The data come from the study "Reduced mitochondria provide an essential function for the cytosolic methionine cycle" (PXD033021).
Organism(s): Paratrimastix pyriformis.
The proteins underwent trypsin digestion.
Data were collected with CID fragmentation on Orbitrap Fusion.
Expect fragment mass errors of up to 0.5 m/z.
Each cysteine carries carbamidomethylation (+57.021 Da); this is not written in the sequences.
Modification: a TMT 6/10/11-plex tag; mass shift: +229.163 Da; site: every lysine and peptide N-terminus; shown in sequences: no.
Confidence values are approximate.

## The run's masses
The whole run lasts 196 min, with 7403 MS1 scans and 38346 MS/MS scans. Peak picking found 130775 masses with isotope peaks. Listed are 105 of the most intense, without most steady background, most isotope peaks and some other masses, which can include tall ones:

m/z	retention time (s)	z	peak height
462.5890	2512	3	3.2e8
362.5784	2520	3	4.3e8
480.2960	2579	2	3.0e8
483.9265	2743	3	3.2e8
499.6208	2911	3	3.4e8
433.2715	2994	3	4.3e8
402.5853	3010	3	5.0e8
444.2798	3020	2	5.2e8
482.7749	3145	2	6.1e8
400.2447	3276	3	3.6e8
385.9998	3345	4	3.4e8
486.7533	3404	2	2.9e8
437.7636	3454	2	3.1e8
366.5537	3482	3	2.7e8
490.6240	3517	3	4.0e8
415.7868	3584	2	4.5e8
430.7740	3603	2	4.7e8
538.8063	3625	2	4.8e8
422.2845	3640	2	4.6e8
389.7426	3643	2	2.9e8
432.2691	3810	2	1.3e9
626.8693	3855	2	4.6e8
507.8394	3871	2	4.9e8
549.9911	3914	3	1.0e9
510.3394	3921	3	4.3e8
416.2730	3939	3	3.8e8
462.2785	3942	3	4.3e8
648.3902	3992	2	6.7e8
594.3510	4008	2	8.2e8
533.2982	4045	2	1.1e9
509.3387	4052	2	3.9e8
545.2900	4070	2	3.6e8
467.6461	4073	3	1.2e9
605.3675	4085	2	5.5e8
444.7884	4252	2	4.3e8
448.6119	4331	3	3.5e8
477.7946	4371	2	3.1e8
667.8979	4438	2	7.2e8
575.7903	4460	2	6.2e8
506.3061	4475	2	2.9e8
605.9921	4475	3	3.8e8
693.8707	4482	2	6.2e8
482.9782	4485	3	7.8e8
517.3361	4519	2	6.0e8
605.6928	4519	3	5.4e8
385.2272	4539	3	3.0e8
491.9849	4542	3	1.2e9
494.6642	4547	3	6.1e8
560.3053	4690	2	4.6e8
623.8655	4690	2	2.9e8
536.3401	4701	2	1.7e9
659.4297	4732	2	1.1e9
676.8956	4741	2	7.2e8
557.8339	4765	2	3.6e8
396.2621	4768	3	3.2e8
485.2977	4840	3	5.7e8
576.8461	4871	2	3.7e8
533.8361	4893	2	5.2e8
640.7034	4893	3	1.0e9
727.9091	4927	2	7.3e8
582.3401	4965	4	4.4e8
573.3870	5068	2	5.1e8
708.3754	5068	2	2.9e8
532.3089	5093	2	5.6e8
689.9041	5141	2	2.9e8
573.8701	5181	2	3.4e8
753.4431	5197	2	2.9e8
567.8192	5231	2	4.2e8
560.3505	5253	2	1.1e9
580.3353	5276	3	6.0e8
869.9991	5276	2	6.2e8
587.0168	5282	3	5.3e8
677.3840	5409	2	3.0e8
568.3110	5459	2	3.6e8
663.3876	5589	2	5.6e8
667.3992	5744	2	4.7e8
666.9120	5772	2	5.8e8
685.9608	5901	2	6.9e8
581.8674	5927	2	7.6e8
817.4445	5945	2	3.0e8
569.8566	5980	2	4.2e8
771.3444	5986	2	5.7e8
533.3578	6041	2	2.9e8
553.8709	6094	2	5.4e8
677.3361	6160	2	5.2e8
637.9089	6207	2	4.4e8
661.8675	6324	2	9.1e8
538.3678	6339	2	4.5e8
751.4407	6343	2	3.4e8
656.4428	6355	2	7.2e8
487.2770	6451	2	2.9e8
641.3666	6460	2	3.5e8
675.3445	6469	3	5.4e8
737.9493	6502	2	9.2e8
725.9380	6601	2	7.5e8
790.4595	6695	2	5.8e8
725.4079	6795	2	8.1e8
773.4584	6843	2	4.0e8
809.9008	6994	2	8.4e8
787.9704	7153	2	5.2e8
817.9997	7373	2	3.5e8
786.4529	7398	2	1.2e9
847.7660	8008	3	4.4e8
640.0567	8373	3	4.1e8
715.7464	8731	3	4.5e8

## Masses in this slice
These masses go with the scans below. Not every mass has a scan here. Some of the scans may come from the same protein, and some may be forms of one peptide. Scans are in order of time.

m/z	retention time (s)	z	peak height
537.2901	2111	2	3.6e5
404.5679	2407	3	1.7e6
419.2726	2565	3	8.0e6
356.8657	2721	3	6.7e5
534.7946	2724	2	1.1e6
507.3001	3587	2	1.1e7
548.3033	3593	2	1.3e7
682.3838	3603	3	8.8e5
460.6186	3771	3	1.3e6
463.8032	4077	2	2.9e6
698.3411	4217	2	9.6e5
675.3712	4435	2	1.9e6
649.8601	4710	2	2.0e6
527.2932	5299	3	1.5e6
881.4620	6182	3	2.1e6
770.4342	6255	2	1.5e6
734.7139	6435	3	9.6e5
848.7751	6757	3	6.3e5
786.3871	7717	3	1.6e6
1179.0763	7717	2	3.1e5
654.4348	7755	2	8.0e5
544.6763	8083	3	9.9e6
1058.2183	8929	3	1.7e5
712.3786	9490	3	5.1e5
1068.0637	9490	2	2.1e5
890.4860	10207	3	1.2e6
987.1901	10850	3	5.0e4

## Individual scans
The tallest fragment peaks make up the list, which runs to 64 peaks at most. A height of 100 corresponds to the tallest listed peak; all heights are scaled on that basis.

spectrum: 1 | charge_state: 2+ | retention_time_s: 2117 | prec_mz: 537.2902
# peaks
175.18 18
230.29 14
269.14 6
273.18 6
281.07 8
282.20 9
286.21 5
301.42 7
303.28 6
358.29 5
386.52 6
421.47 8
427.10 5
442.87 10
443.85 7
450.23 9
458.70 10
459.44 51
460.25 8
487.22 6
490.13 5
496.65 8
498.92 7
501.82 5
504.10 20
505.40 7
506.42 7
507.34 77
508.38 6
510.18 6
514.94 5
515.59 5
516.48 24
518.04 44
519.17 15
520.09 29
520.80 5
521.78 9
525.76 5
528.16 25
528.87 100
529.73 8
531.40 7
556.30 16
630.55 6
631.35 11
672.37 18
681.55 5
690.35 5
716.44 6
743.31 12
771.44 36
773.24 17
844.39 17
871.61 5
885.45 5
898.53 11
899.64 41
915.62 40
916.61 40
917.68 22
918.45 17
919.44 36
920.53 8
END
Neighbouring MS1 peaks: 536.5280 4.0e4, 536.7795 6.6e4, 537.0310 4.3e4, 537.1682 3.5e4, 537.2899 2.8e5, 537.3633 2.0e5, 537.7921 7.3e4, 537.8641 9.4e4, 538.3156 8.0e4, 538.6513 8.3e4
Fragment ions: y1 at 175.18, y2 at 303.28, y4 at 459.44, y4^2 at 230.29, y5 at 556.30, y6 at 716.44, y7 at 773.24, b1 at 301.42, b2 at 358.29, b3 at 518.04, b5 at 672.37, b6 at 771.44, b7 at 899.64, y2-17 at 286.21, a1 at 273.18, p-18^2 at 528.16, y4 M+1 at 460.25, b3 M+1 at 519.17
ID: AGCPGVQR (0.99)
Protein: Alpha-glucosidase 2 (PAPYR_2703, A0ABQ8UNW1)

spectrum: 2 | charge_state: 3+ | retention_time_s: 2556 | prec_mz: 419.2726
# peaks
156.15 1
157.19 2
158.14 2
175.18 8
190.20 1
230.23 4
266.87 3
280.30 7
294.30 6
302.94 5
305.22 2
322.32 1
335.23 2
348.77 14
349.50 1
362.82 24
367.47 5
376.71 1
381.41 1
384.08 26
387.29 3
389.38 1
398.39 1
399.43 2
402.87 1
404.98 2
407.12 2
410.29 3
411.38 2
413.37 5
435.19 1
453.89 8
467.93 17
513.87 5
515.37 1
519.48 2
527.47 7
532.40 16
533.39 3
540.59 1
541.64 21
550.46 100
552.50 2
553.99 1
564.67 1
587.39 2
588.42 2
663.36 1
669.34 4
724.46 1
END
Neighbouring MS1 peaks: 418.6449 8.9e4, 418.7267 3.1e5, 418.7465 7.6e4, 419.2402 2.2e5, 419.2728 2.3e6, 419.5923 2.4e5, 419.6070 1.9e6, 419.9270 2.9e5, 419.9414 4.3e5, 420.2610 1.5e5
Fragment ions: no ion series assigned
ID: no reliable match

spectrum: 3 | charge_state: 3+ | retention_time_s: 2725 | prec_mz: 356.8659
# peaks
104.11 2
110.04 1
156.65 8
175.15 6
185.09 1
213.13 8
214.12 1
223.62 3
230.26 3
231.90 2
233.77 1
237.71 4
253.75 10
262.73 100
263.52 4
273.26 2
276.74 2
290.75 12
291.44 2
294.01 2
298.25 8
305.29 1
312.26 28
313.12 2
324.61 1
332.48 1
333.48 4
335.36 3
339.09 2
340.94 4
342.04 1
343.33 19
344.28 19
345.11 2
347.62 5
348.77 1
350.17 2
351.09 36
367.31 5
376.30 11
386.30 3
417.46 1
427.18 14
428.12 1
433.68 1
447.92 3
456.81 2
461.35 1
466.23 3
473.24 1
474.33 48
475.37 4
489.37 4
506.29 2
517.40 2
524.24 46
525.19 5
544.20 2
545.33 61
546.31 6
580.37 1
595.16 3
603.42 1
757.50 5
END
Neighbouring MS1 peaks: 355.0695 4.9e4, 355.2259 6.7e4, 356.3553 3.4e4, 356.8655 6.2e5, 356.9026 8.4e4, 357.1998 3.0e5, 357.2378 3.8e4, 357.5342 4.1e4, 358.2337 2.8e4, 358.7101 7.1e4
Fragment ions: y1 at 175.15, y2 at 312.26, y2^2 at 156.65, y3 at 427.18, y4 at 524.24, y4^2 at 262.73, y5^2 at 298.25, b1 at 343.33, b2 at 474.33, b3 at 545.33, b5 at 757.50, b6^2 at 447.92, y4-18^2 at 253.75, a3 at 517.40, p-18^3 at 351.09, imm M at 104.11, y3 M+1 at 428.12, b2 M+1 at 475.37, y4 M+1 at 525.19, b3 M+1 at 546.31
ID: LMAPDHR (0.99)
Protein: Protein kinase domain-containing protein (PAPYR_1758, A0ABQ8UVR4)

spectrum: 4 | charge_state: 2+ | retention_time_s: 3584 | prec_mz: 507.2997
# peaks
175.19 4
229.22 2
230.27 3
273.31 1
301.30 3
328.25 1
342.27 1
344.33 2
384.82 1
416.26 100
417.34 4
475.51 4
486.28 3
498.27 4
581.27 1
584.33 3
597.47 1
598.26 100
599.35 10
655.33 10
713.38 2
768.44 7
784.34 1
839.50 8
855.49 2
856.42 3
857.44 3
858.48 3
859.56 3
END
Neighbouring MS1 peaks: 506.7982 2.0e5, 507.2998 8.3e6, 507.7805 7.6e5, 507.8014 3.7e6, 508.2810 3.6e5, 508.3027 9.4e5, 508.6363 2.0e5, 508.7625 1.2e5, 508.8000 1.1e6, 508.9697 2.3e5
Fragment ions: y1 at 175.19, y6 at 598.26, y7 at 713.38, b1 at 301.30, b2 at 416.26, b4 at 584.33, b5 at 655.33, b6 at 768.44, b7 at 839.50, y3-17 at 342.27, p-18^2 at 498.27, b2 M+1 at 417.34, y6 M+1 at 599.35
ID: ADPAALAR (0.95)
Protein: Uncharacterized protein (PAPYR_6241, A0ABQ8UKW1)

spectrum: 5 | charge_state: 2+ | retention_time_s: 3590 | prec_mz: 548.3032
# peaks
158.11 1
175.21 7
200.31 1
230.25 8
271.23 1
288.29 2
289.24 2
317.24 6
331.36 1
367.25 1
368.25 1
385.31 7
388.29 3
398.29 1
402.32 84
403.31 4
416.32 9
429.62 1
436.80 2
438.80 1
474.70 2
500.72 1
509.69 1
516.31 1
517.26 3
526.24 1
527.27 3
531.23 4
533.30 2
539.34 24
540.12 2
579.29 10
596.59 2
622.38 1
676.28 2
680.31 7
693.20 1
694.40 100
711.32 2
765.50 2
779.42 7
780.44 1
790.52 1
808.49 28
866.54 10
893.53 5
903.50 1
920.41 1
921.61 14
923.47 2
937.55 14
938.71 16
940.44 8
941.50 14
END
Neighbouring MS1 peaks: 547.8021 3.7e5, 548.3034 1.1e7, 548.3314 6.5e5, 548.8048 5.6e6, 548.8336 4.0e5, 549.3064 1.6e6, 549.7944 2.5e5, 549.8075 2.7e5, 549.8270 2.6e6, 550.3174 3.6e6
Fragment ions: y1 at 175.21, y2 at 288.29, y3 at 402.32, y4 at 517.26, y5 at 680.31, y6 at 779.42, b1 at 317.24, b2 at 416.32, b3 at 579.29, b4 at 694.40, b5 at 808.49, b6 at 921.61, y3-17 at 385.31, a2 at 388.29, a6 at 893.53, p-18^2 at 539.34, y3 M+1 at 403.31
ID: SVYDNIR (0.99)
Protein: Calcium-transporting ATPase (PAPYR_5784, A0ABQ8UKB8)

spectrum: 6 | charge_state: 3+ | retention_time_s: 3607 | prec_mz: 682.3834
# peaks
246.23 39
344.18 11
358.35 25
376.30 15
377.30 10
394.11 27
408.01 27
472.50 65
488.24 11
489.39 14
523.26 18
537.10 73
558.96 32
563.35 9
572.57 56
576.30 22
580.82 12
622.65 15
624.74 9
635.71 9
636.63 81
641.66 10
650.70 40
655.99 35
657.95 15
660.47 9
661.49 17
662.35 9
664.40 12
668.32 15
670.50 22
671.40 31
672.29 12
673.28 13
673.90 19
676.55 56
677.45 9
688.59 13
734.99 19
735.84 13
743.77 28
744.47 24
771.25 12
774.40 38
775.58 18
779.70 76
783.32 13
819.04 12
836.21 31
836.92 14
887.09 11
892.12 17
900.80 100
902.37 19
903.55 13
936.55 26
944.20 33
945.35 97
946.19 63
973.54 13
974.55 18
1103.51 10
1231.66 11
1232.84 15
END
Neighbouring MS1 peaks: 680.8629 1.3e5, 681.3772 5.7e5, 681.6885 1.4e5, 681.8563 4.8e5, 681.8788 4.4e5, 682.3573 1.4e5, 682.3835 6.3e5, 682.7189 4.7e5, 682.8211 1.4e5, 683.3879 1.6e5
Fragment ions: y2 at 246.23, y4 at 488.24, y6^2 at 344.18, y7 at 774.40, y8 at 902.37, y9 at 973.54, y11 at 1231.66, b3^2 at 408.01, b4^2 at 472.50, b5^2 at 537.10, b6^2 at 572.57, b7^2 at 636.63, b9^2 at 743.77, b10^2 at 779.70, b11^2 at 836.21, b12^2 at 900.80, b9-18^2 at 734.99, p-18^3 at 676.55, y7 M+1 at 775.58, y8 M+1 at 903.55
ID: KQVEEAQSQALEAR (0.99)
Protein: Uncharacterized protein (PAPYR_4171, A0ABQ8UKN8)

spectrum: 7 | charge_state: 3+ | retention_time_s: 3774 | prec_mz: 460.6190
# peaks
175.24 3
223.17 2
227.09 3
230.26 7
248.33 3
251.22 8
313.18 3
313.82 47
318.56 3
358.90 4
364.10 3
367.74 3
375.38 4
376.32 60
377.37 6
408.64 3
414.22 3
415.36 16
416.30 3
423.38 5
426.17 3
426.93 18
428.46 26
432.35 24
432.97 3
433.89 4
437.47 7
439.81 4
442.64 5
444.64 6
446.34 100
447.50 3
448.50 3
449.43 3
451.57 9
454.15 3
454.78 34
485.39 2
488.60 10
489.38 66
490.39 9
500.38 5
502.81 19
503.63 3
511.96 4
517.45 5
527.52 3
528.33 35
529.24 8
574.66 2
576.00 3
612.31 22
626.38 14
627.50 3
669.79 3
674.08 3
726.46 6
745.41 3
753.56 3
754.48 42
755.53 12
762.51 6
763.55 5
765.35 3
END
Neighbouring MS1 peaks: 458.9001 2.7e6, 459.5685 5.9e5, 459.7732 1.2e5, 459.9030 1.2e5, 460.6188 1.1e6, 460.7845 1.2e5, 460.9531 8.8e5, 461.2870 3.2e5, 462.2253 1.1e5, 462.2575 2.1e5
Fragment ions: y1 at 376.32, y2 at 489.38, y3 at 626.38, y5^2 at 426.93, b2 at 415.36, b3 at 528.33, b5 at 754.48, b6^2 at 446.34, b7^2 at 502.81, a3 at 500.38, p-18^3 at 454.78, y1 M+1 at 377.37, b2 M+1 at 416.30, y2 M+1 at 490.39, b3 M+1 at 529.24, y3 M+1 at 627.50
ID: GQLPEHLK (0.99)
Protein: TRAF-type domain-containing protein (PAPYR_11366, A0ABQ8U5P1)

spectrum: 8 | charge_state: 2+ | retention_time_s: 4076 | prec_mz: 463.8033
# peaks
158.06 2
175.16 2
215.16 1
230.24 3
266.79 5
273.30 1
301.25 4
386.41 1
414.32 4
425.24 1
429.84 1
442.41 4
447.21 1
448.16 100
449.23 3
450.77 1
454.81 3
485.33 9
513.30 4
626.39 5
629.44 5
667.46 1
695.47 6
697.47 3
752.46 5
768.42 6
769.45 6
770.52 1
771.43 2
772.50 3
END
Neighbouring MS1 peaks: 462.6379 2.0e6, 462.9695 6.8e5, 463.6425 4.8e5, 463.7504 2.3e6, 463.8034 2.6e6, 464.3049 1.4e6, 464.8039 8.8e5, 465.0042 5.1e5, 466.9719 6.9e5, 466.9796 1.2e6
Fragment ions: y1 at 175.16, y4 at 442.41, y5 at 513.30, y6 at 626.39, b1 at 301.25, b2 at 414.32, b3 at 485.33, b5 at 695.47, b6 at 752.46, p-18^2 at 454.81
ID: AIAPLGR (0.90)
Protein: Nucleoporin protein Ndc1-Nup (PAPYR_6953, A0ABQ8UEA3)

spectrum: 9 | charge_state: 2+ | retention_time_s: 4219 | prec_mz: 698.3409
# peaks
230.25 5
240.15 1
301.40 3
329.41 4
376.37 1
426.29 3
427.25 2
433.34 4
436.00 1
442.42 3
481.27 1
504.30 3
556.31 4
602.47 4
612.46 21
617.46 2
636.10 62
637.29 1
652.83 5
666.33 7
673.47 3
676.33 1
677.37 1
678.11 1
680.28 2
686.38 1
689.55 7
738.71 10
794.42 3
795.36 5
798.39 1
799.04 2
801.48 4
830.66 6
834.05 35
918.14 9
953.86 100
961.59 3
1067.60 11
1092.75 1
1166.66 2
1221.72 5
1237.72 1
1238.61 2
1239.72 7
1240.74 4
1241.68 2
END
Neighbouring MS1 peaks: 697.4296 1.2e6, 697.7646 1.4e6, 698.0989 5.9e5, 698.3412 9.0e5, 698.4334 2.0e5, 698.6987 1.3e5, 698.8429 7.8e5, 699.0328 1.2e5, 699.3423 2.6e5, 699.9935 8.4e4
Fragment ions: y6 at 794.42, y8 at 1067.60, b1 at 329.41, b2 at 442.42, b3 at 602.47, b4 at 673.47, b5 at 801.48, b6 at 961.59, b8 at 1221.72, a1 at 301.40, p-18^2 at 689.55
ID: VLCAQCMER (0.99)
Protein: TRAF-type domain-containing protein (PAPYR_11366, A0ABQ8U5P1)

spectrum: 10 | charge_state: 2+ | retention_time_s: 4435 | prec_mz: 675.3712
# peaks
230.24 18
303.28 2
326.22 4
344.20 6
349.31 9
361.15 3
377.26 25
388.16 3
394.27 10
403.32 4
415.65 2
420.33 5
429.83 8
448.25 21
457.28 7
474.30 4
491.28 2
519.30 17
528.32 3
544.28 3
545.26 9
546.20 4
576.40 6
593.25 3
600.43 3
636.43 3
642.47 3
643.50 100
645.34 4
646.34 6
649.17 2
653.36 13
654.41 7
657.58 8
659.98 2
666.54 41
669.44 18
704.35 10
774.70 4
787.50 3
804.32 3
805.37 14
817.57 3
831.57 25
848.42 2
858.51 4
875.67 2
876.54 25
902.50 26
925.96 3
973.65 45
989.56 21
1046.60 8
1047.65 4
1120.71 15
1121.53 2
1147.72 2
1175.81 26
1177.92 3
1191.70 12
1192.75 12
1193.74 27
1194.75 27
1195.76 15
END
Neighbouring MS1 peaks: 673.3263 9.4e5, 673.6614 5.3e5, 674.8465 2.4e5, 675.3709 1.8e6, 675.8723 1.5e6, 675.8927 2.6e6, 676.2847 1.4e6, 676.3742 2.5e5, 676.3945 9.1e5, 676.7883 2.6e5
Fragment ions: y3 at 361.15, y4 at 474.30, y5 at 545.26, y6 at 646.34, y8 at 831.57, y9 at 902.50, y10 at 973.65, b1 at 377.26, b2 at 448.25, b3 at 519.30, b4 at 576.40, b5 at 704.35, b6 at 805.37, b7 at 876.54, b8 at 989.56, b9 at 1046.60, b10 at 1175.81, y3-17 at 344.20, y4-17 at 457.28, y5-17 at 528.32, b6-18 at 787.50, b7-18 at 858.51, a1 at 349.31, a2 at 420.33, a3 at 491.28, a10 at 1147.72, p-18^2 at 666.54, y5 M+1 at 546.20, b9 M+1 at 1047.65
ID: FAAGQTALGER (0.99)
Protein: Uncharacterized protein (PAPYR_4171, A0ABQ8UKN8)

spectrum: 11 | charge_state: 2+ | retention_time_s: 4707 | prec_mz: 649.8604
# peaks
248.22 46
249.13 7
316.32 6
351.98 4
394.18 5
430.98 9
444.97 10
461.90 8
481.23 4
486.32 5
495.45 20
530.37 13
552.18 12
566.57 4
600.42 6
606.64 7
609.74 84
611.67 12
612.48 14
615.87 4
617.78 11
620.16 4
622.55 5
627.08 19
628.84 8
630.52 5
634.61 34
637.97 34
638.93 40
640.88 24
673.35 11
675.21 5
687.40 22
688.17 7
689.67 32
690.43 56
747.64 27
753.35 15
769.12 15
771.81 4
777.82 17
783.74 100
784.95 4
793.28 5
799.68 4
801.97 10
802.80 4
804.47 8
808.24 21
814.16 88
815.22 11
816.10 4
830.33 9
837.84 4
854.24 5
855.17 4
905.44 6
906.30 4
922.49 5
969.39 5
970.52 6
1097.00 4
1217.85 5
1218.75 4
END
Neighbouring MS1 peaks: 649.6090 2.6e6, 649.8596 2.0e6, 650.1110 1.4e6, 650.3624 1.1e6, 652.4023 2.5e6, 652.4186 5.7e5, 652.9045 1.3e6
Fragment ions: no ion series assigned
ID: no peptide assigned

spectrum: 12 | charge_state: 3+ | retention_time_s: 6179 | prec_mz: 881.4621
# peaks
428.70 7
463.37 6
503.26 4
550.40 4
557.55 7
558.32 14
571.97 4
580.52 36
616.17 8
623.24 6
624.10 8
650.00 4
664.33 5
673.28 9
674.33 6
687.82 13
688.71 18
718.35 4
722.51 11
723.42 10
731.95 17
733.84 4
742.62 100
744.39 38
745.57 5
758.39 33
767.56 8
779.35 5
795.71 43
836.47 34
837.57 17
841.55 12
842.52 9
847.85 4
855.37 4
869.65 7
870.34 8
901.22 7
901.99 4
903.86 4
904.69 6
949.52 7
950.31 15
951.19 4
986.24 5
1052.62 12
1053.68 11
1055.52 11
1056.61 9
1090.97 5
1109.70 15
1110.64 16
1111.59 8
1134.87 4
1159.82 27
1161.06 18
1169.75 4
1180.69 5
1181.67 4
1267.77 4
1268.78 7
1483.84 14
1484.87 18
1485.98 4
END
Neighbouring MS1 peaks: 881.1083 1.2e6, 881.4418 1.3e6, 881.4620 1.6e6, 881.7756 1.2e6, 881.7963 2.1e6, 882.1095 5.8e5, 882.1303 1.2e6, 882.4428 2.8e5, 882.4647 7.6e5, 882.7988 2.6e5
Fragment ions: y2 at 463.37, y3 at 550.40, y5 at 779.35, y6 at 836.47, y7 at 949.52, y9 at 1159.82, y9^2 at 580.52, y10^2 at 616.17, y16^2 at 950.31, b5 at 744.39, b6 at 841.55, b8 at 1055.52, b9 at 1169.75, b10^2 at 650.00, b12 at 1483.84, b12^2 at 742.62, b4 or y11^2 at 673.28, b5 M+1 at 745.57, y6 M+1 at 837.57, b8 M+1 at 1056.61
ID: DQEAAPTINENAPLLGDNSSK (0.99)
Protein: Battenin (PAPYR_4760, A0ABQ8ULC4)

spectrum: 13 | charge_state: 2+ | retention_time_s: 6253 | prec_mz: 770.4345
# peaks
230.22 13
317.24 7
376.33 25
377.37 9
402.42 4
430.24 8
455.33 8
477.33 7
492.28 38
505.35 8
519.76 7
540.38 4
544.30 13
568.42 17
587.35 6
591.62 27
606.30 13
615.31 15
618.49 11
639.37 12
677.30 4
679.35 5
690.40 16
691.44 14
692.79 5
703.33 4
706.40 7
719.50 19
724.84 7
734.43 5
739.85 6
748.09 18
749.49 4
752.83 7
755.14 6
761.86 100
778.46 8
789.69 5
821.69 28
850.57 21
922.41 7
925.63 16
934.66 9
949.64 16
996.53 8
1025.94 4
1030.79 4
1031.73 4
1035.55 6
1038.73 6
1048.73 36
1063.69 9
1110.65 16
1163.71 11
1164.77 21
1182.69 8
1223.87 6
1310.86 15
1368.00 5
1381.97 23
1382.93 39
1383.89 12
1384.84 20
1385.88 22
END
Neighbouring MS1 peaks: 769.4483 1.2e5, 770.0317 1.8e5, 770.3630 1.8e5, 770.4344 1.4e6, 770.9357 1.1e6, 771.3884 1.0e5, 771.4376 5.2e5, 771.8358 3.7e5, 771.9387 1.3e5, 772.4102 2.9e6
Fragment ions: y1 at 376.33, y2 at 505.35, y3 at 618.49, y4 at 778.46, y5 at 925.63, y6 at 996.53, y7 at 1110.65, y8 at 1223.87, b1 at 317.24, b2 at 430.24, b3 at 544.30, b4 at 615.31, b6 at 922.41, b7 at 1035.55, b8 at 1164.77, a2 at 402.42, a4 at 587.35, a5 at 734.43, p-18^2 at 761.86, y1 M+1 at 377.37
ID: SINAFCLEK (0.99)
Protein: Battenin (PAPYR_4760, A0ABQ8ULC4)

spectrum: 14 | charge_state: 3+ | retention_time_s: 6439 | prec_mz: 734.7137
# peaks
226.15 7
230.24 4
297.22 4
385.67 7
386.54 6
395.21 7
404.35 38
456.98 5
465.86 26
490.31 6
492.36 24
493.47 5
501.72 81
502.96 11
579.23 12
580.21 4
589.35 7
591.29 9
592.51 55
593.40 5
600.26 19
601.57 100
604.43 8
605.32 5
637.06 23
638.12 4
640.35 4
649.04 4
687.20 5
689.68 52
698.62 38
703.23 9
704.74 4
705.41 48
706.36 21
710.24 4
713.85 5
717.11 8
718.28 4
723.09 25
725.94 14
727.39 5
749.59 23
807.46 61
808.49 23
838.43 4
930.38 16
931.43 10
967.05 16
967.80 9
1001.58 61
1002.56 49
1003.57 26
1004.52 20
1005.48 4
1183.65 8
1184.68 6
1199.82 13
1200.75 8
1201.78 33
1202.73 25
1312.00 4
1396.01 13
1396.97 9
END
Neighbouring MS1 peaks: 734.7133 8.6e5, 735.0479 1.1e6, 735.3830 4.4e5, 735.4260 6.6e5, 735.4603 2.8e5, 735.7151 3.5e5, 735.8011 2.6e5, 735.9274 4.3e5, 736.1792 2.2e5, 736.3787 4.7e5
Fragment ions: y3 at 395.21, y4 at 492.36, y5 at 579.23, y6 at 710.24, y7 at 807.46, y7^2 at 404.35, y11 at 1201.78, y11^2 at 601.57, y12^2 at 637.06, y14^2 at 749.59, b4 at 604.43, b5 at 705.41, b7^2 at 465.86, b8 at 1001.58, b10 at 1199.82, b10^2 at 600.26, b11^2 at 649.04, b12^2 at 698.62, y11-18 at 1183.65, y11-18^2 at 592.51, b10-18^2 at 591.29, b12-18^2 at 689.68, y4 M+1 at 493.47, y5 M+1 at 580.21, b5 M+1 at 706.36, y7 M+1 at 808.49, b8 M+1 at 1002.56, b10 M+1 at 1200.75, y11 M+1 at 1202.73
ID: SVGMTPQAPTPVPMSPYGR (0.99)
Protein: Nucleoporin protein Ndc1-Nup (PAPYR_6953, A0ABQ8UEA3)

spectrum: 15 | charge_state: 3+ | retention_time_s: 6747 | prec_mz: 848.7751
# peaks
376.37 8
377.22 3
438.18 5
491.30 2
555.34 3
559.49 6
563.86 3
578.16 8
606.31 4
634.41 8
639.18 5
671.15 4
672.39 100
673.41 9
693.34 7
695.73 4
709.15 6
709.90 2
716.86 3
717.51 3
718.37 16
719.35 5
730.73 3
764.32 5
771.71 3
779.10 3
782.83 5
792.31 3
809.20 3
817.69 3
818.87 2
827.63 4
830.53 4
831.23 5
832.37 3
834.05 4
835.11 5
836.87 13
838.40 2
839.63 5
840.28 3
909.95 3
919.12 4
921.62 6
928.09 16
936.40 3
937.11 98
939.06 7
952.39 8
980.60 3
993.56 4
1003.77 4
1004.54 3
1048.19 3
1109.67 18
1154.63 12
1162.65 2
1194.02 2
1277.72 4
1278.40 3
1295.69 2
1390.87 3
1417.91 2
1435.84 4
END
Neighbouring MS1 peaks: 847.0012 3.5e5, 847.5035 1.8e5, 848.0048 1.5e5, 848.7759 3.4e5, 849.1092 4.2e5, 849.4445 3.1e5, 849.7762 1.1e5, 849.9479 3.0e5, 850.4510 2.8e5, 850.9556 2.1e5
Fragment ions: y1 at 376.37, y2 at 491.30, y4 at 693.34, y5 at 764.32, y7 at 952.39, y9 at 1154.63, y10^2 at 634.41, y12 at 1435.84, y12^2 at 718.37, y13^2 at 782.83, y16^2 at 937.11, y17^2 at 993.56, b3 at 559.49, b4 at 672.39, b7 at 980.60, b8 at 1109.67, b10 at 1277.72, b11 at 1390.87, y16-18^2 at 928.09, b4 M+1 at 673.41
ID: DTLLPPNEPALN[+0.9840]STSADSDK (0.95)
Protein: Integral membrane protein (PAPYR_933, A0ABQ8UU03)

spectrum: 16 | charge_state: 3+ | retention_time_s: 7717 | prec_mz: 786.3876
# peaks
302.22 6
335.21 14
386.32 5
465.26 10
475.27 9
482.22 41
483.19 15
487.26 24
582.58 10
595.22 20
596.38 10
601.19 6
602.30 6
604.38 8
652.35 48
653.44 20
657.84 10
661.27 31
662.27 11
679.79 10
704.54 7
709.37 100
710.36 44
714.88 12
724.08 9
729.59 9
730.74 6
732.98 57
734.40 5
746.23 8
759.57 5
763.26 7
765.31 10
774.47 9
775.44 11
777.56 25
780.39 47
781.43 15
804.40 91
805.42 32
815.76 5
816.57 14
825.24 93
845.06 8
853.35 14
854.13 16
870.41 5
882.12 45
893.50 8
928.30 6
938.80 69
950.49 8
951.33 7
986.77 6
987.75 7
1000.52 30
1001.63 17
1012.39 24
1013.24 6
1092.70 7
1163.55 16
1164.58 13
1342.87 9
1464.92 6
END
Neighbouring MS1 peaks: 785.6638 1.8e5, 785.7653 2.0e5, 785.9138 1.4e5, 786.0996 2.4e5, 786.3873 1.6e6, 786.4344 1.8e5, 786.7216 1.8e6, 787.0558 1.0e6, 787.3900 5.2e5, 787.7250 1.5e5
Fragment ions: y2 at 335.21, y3 at 482.22, y4 at 595.22, y5 at 652.35, y6 at 709.37, y7 at 780.39, y8 at 893.50, y9 at 950.49, y12^2 at 679.79, y14^2 at 777.56, b2 at 487.26, b5 at 804.40, b8 at 1163.55, b10^2 at 704.54, b11^2 at 732.98, b13^2 at 825.24, b14^2 at 853.35, b15^2 at 882.12, b16^2 at 938.80, b17^2 at 1012.39, y3-17 at 465.26, y7-17 at 763.26, b11-18^2 at 724.08, b7 or y18^2 at 1000.52, y3 M+1 at 483.19, y4 M+1 at 596.38, y5 M+1 at 653.44, y6 M+1 at 710.36, y7 M+1 at 781.43, b5 M+1 at 805.42, b8 M+1 at 1164.58
ID: QEPGYPVYDEGLAGGLFCR (0.99)
Protein: Alpha-glucosidase 2 (PAPYR_2703, A0ABQ8UNW1)

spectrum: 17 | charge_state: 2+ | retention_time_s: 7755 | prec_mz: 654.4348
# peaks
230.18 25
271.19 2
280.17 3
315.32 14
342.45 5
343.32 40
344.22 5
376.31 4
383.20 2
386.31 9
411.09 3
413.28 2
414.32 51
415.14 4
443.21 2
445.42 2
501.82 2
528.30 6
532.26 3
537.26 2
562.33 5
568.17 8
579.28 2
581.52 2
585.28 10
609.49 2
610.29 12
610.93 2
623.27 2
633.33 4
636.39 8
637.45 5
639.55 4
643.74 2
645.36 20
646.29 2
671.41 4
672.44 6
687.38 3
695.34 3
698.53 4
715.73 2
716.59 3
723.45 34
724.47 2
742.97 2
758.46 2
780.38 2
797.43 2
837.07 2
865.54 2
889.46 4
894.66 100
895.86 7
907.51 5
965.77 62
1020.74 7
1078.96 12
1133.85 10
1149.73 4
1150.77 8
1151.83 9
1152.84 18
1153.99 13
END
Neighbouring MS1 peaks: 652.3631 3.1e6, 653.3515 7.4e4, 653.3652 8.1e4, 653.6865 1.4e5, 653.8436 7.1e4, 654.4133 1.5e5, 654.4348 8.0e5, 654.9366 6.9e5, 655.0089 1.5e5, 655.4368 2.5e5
Fragment ions: y5 at 585.28, y6 at 698.53, y8 at 894.66, y9 at 965.77, b1 at 343.32, b2 at 414.32, b4 at 610.29, b5 at 723.45, b7 at 907.51, b8 at 1020.74, b9 at 1133.85, y2-17 at 271.19, a1 at 315.32, a2 at 386.31, p-18^2 at 645.36, b2 M+1 at 415.14, b5 M+1 at 724.47
ID: LAPVLPSLIR (0.99)
Protein: ARM repeat N-terminal plant domain-containing protein (PAPYR_142, A0ABQ8UVK8)

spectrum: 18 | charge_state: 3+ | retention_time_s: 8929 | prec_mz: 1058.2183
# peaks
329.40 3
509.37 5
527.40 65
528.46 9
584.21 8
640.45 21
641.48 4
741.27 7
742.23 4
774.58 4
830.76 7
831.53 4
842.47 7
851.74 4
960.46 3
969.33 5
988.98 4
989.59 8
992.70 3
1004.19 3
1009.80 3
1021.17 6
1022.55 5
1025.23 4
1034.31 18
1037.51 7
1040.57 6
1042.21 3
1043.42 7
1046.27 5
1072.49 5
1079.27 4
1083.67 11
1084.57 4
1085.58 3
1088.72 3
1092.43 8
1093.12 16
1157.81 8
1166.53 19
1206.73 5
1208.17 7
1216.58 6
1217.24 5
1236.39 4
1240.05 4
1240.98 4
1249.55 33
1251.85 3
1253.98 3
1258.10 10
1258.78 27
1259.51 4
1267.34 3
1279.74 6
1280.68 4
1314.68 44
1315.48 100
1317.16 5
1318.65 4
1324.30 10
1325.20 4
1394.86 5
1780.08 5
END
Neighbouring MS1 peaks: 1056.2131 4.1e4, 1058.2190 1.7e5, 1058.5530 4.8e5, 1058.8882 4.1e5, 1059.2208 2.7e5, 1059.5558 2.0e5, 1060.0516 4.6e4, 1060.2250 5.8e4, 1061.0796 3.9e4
Fragment ions: y3 at 329.40, y5 at 527.40, y6 at 640.45, y8 at 842.47, y9 at 989.59, y10 at 1088.72, b4 at 584.21, b9 at 1083.67, b11 at 1279.74, b16 at 1780.08, b21^2 at 1166.53, b22^2 at 1216.58, b23^2 at 1267.34, y5-18 at 509.37, b14-18^2 at 774.58, b19-18^2 at 1034.31, b23-18^2 at 1258.10, b24-18^2 at 1314.68, y5 M+1 at 528.46, y6 M+1 at 641.48, b9 M+1 at 1084.57, b11 M+1 at 1280.68
ID: GEPAPEGDTPVGQTLTGTFVFTTIPTPGR (0.90)
Protein: Central apparatus associated protein C1a-18 (PAPYR_10626, A0ABQ8UB71)

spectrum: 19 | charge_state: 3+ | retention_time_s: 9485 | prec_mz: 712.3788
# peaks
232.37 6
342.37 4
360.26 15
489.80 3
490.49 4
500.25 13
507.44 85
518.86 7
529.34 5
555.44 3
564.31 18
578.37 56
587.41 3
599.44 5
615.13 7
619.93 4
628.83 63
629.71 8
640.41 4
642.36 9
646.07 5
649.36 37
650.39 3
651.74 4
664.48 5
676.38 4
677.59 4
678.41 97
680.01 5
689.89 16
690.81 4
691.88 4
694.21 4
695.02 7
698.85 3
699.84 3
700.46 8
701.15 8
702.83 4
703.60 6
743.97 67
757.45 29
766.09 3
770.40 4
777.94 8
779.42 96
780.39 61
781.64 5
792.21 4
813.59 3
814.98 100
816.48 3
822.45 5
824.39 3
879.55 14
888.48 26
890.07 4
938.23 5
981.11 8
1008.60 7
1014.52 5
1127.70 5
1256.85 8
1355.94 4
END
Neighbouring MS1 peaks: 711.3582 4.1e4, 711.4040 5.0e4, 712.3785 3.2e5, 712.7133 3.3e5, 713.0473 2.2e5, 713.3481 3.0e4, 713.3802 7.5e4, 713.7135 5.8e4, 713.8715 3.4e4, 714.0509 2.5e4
Fragment ions: y2 at 232.37, y3 at 360.26, y4 at 507.44, y5 at 578.37, y6 at 649.36, y8 at 879.55, y9 at 1008.60, y12^2 at 689.89, b3 at 529.34, b4 at 642.36, b5 at 757.45, b7 at 1014.52, b8 at 1127.70, b8^2 at 564.31, b9 at 1256.85, b9^2 at 628.83, b10 at 1355.94, b10^2 at 678.41, b11^2 at 743.97, b12^2 at 779.42, b13^2 at 814.98, b14^2 at 888.48, b16^2 at 981.11, y6 M+1 at 650.39
ID: SLVLDPCLEVMAAFQGR (0.99)
Protein: Nucleoporin protein Ndc1-Nup (PAPYR_6953, A0ABQ8UEA3)

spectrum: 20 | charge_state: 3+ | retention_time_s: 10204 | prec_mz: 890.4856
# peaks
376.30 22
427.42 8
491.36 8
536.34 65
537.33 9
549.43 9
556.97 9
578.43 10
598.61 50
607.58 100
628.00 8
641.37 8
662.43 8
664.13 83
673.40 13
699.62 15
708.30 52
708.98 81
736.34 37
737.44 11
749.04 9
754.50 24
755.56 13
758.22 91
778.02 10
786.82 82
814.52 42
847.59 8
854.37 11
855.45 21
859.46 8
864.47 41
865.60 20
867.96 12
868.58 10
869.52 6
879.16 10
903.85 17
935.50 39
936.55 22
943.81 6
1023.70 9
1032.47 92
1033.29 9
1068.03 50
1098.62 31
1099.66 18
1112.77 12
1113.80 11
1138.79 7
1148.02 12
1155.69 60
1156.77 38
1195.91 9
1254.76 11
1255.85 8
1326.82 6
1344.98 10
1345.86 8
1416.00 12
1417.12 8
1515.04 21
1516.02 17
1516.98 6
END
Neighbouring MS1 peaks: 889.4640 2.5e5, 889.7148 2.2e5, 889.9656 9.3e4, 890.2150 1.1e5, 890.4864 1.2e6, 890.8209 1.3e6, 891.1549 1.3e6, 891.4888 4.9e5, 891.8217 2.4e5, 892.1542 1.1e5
Fragment ions: y1 at 376.30, y2 at 536.34, y4 at 736.34, y5 at 864.47, y6 at 935.50, y7 at 1098.62, y8 at 1155.69, y8^2 at 578.43, y9 at 1254.76, y9^2 at 628.00, b4 at 641.37, b5 at 754.50, b9 at 1112.77, b9^2 at 556.97, b10^2 at 607.58, b12^2 at 708.30, b13 at 1515.04, b13^2 at 758.22, b14^2 at 786.82, b15^2 at 867.96, b16^2 at 903.85, b18^2 at 1032.47, b19^2 at 1068.03, b20^2 at 1148.02, b10-18^2 at 598.61, b11-18 at 1326.82, b11-18^2 at 664.13, b12-18^2 at 699.62, b13-18^2 at 749.04, b20-18^2 at 1138.79, b6 or y14-18^2 at 855.45, y2 M+1 at 537.33, y4 M+1 at 737.44, b5 M+1 at 755.56, y5 M+1 at 865.60, y6 M+1 at 936.55, y7 M+1 at 1099.66, y8 M+1 at 1156.77, y9 M+1 at 1255.85, b13 M+1 at 1516.02
ID: AINLLTSGLTMAVGYAQEACK (0.99)
Protein: Uncharacterized protein (PAPYR_6241, A0ABQ8UKW1)

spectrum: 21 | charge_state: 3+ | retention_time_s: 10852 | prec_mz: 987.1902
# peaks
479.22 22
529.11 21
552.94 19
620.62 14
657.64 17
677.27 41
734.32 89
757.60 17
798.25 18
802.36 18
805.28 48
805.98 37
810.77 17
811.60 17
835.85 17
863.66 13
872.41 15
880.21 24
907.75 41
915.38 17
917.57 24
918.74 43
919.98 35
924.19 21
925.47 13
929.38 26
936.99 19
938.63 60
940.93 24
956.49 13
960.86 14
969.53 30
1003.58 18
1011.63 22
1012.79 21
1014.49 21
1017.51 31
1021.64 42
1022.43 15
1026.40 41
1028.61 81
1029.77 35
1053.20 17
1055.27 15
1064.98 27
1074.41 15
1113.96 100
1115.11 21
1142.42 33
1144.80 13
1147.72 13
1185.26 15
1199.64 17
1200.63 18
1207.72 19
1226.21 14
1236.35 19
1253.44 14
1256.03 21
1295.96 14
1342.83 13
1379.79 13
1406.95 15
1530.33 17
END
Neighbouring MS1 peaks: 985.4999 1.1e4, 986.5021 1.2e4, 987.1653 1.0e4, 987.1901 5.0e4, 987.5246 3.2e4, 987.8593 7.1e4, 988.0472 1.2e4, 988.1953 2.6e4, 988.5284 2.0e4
Fragment ions: y6 at 677.27, y7 at 734.32, y8 at 805.28, b7 at 915.38, b8 at 1028.61, b18^2 at 1021.64, b20^2 at 1113.96, b21^2 at 1142.42, b8 M+1 at 1029.77
ID: FPAAALDLPENPFSLSAALAGPSFGNR (0.90)
Protein: ARM repeat N-terminal plant domain-containing protein (PAPYR_142, A0ABQ8UVK8)

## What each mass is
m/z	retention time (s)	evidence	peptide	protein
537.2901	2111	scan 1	AGCPGVQR	Alpha-glucosidase 2 (A0ABQ8UNW1)
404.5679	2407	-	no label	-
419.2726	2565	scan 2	no label	-
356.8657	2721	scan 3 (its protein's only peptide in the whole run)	LMAPDHR	Protein kinase domain-containing protein (A0ABQ8UVR4) (rests on one peptide)
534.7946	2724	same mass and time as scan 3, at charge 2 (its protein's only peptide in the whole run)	LMAPDHR	Protein kinase domain-containing protein (A0ABQ8UVR4) (rests on one peptide)
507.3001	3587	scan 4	ADPAALAR	Uncharacterized protein (A0ABQ8UKW1)
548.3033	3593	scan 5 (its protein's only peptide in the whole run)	SVYDNIR	Calcium-transporting ATPase (A0ABQ8UKB8) (rests on one peptide)
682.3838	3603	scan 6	KQVEEAQSQALEAR	Uncharacterized protein (A0ABQ8UKN8)
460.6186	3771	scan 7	GQLPEHLK	TRAF-type domain-containing protein (A0ABQ8U5P1)
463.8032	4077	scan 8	AIAPLGR	Nucleoporin protein Ndc1-Nup (A0ABQ8UEA3)
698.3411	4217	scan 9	VLCAQCMER	TRAF-type domain-containing protein (A0ABQ8U5P1)
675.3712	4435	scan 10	FAAGQTALGER	Uncharacterized protein (A0ABQ8UKN8)
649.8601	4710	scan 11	no label	-
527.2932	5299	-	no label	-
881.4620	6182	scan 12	DQEAAPTINENAPLLGDNSSK	Battenin (A0ABQ8ULC4)
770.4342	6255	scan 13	SINAFCLEK	Battenin (A0ABQ8ULC4)
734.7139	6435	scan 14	SVGMTPQAPTPVPMSPYGR	Nucleoporin protein Ndc1-Nup (A0ABQ8UEA3)
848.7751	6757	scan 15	DTLLPPNEPALN[+0.9840]STSADSDK	Integral membrane protein (A0ABQ8UU03)
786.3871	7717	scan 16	QEPGYPVYDEGLAGGLFCR	Alpha-glucosidase 2 (A0ABQ8UNW1)
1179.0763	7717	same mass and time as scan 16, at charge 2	QEPGYPVYDEGLAGGLFCR	Alpha-glucosidase 2 (A0ABQ8UNW1)
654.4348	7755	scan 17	LAPVLPSLIR	ARM repeat N-terminal plant domain-containing protein (A0ABQ8UVK8)
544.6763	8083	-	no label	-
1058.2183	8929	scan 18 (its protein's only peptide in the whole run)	GEPAPEGDTPVGQTLTGTFVFTTIPTPGR	Central apparatus associated protein C1a-18 (A0ABQ8UB71) (rests on one peptide)
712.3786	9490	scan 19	SLVLDPCLEVMAAFQGR	Nucleoporin protein Ndc1-Nup (A0ABQ8UEA3)
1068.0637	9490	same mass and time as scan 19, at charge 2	SLVLDPCLEVMAAFQGR	Nucleoporin protein Ndc1-Nup (A0ABQ8UEA3)
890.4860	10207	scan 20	AINLLTSGLTMAVGYAQEACK	Uncharacterized protein (A0ABQ8UKW1)
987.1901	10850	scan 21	FPAAALDLPENPFSLSAALAGPSFGNR	ARM repeat N-terminal plant domain-containing protein (A0ABQ8UVK8)

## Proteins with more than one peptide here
- Scans 1 and 16: 2 peptides of Alpha-glucosidase 2 (PAPYR_2703, A0ABQ8UNW1). These scans cover residues 387-405 and 507-514 of its 905 residues.
- Scans 4 and 20: 2 peptides of Uncharacterized protein (PAPYR_6241, A0ABQ8UKW1). These scans cover residues 36-64 of its 229 residues.
- Scans 6 and 10: 2 peptides of Uncharacterized protein (PAPYR_4171, A0ABQ8UKN8). These scans cover residues 140-150 and 363-376 of its 604 residues.
- Scans 7 and 9: 2 peptides of TRAF-type domain-containing protein (PAPYR_11366, A0ABQ8U5P1). These scans cover residues 188-195 and 203-211 of its 559 residues.
- Scans 8, 14 and 19: 3 peptides of Nucleoporin protein Ndc1-Nup (PAPYR_6953, A0ABQ8UEA3). These scans cover residues 170-176, 399-415 and 483-501 of its 922 residues.
- Scans 12 and 13: 2 peptides of Battenin (PAPYR_4760, A0ABQ8ULC4). These scans cover residues 3-23 and 96-104 of its 583 residues.
- Scans 17 and 21: 2 peptides of ARM repeat N-terminal plant domain-containing protein (PAPYR_142, A0ABQ8UVK8). These scans cover residues 282-291 and 525-551 of its 885 residues.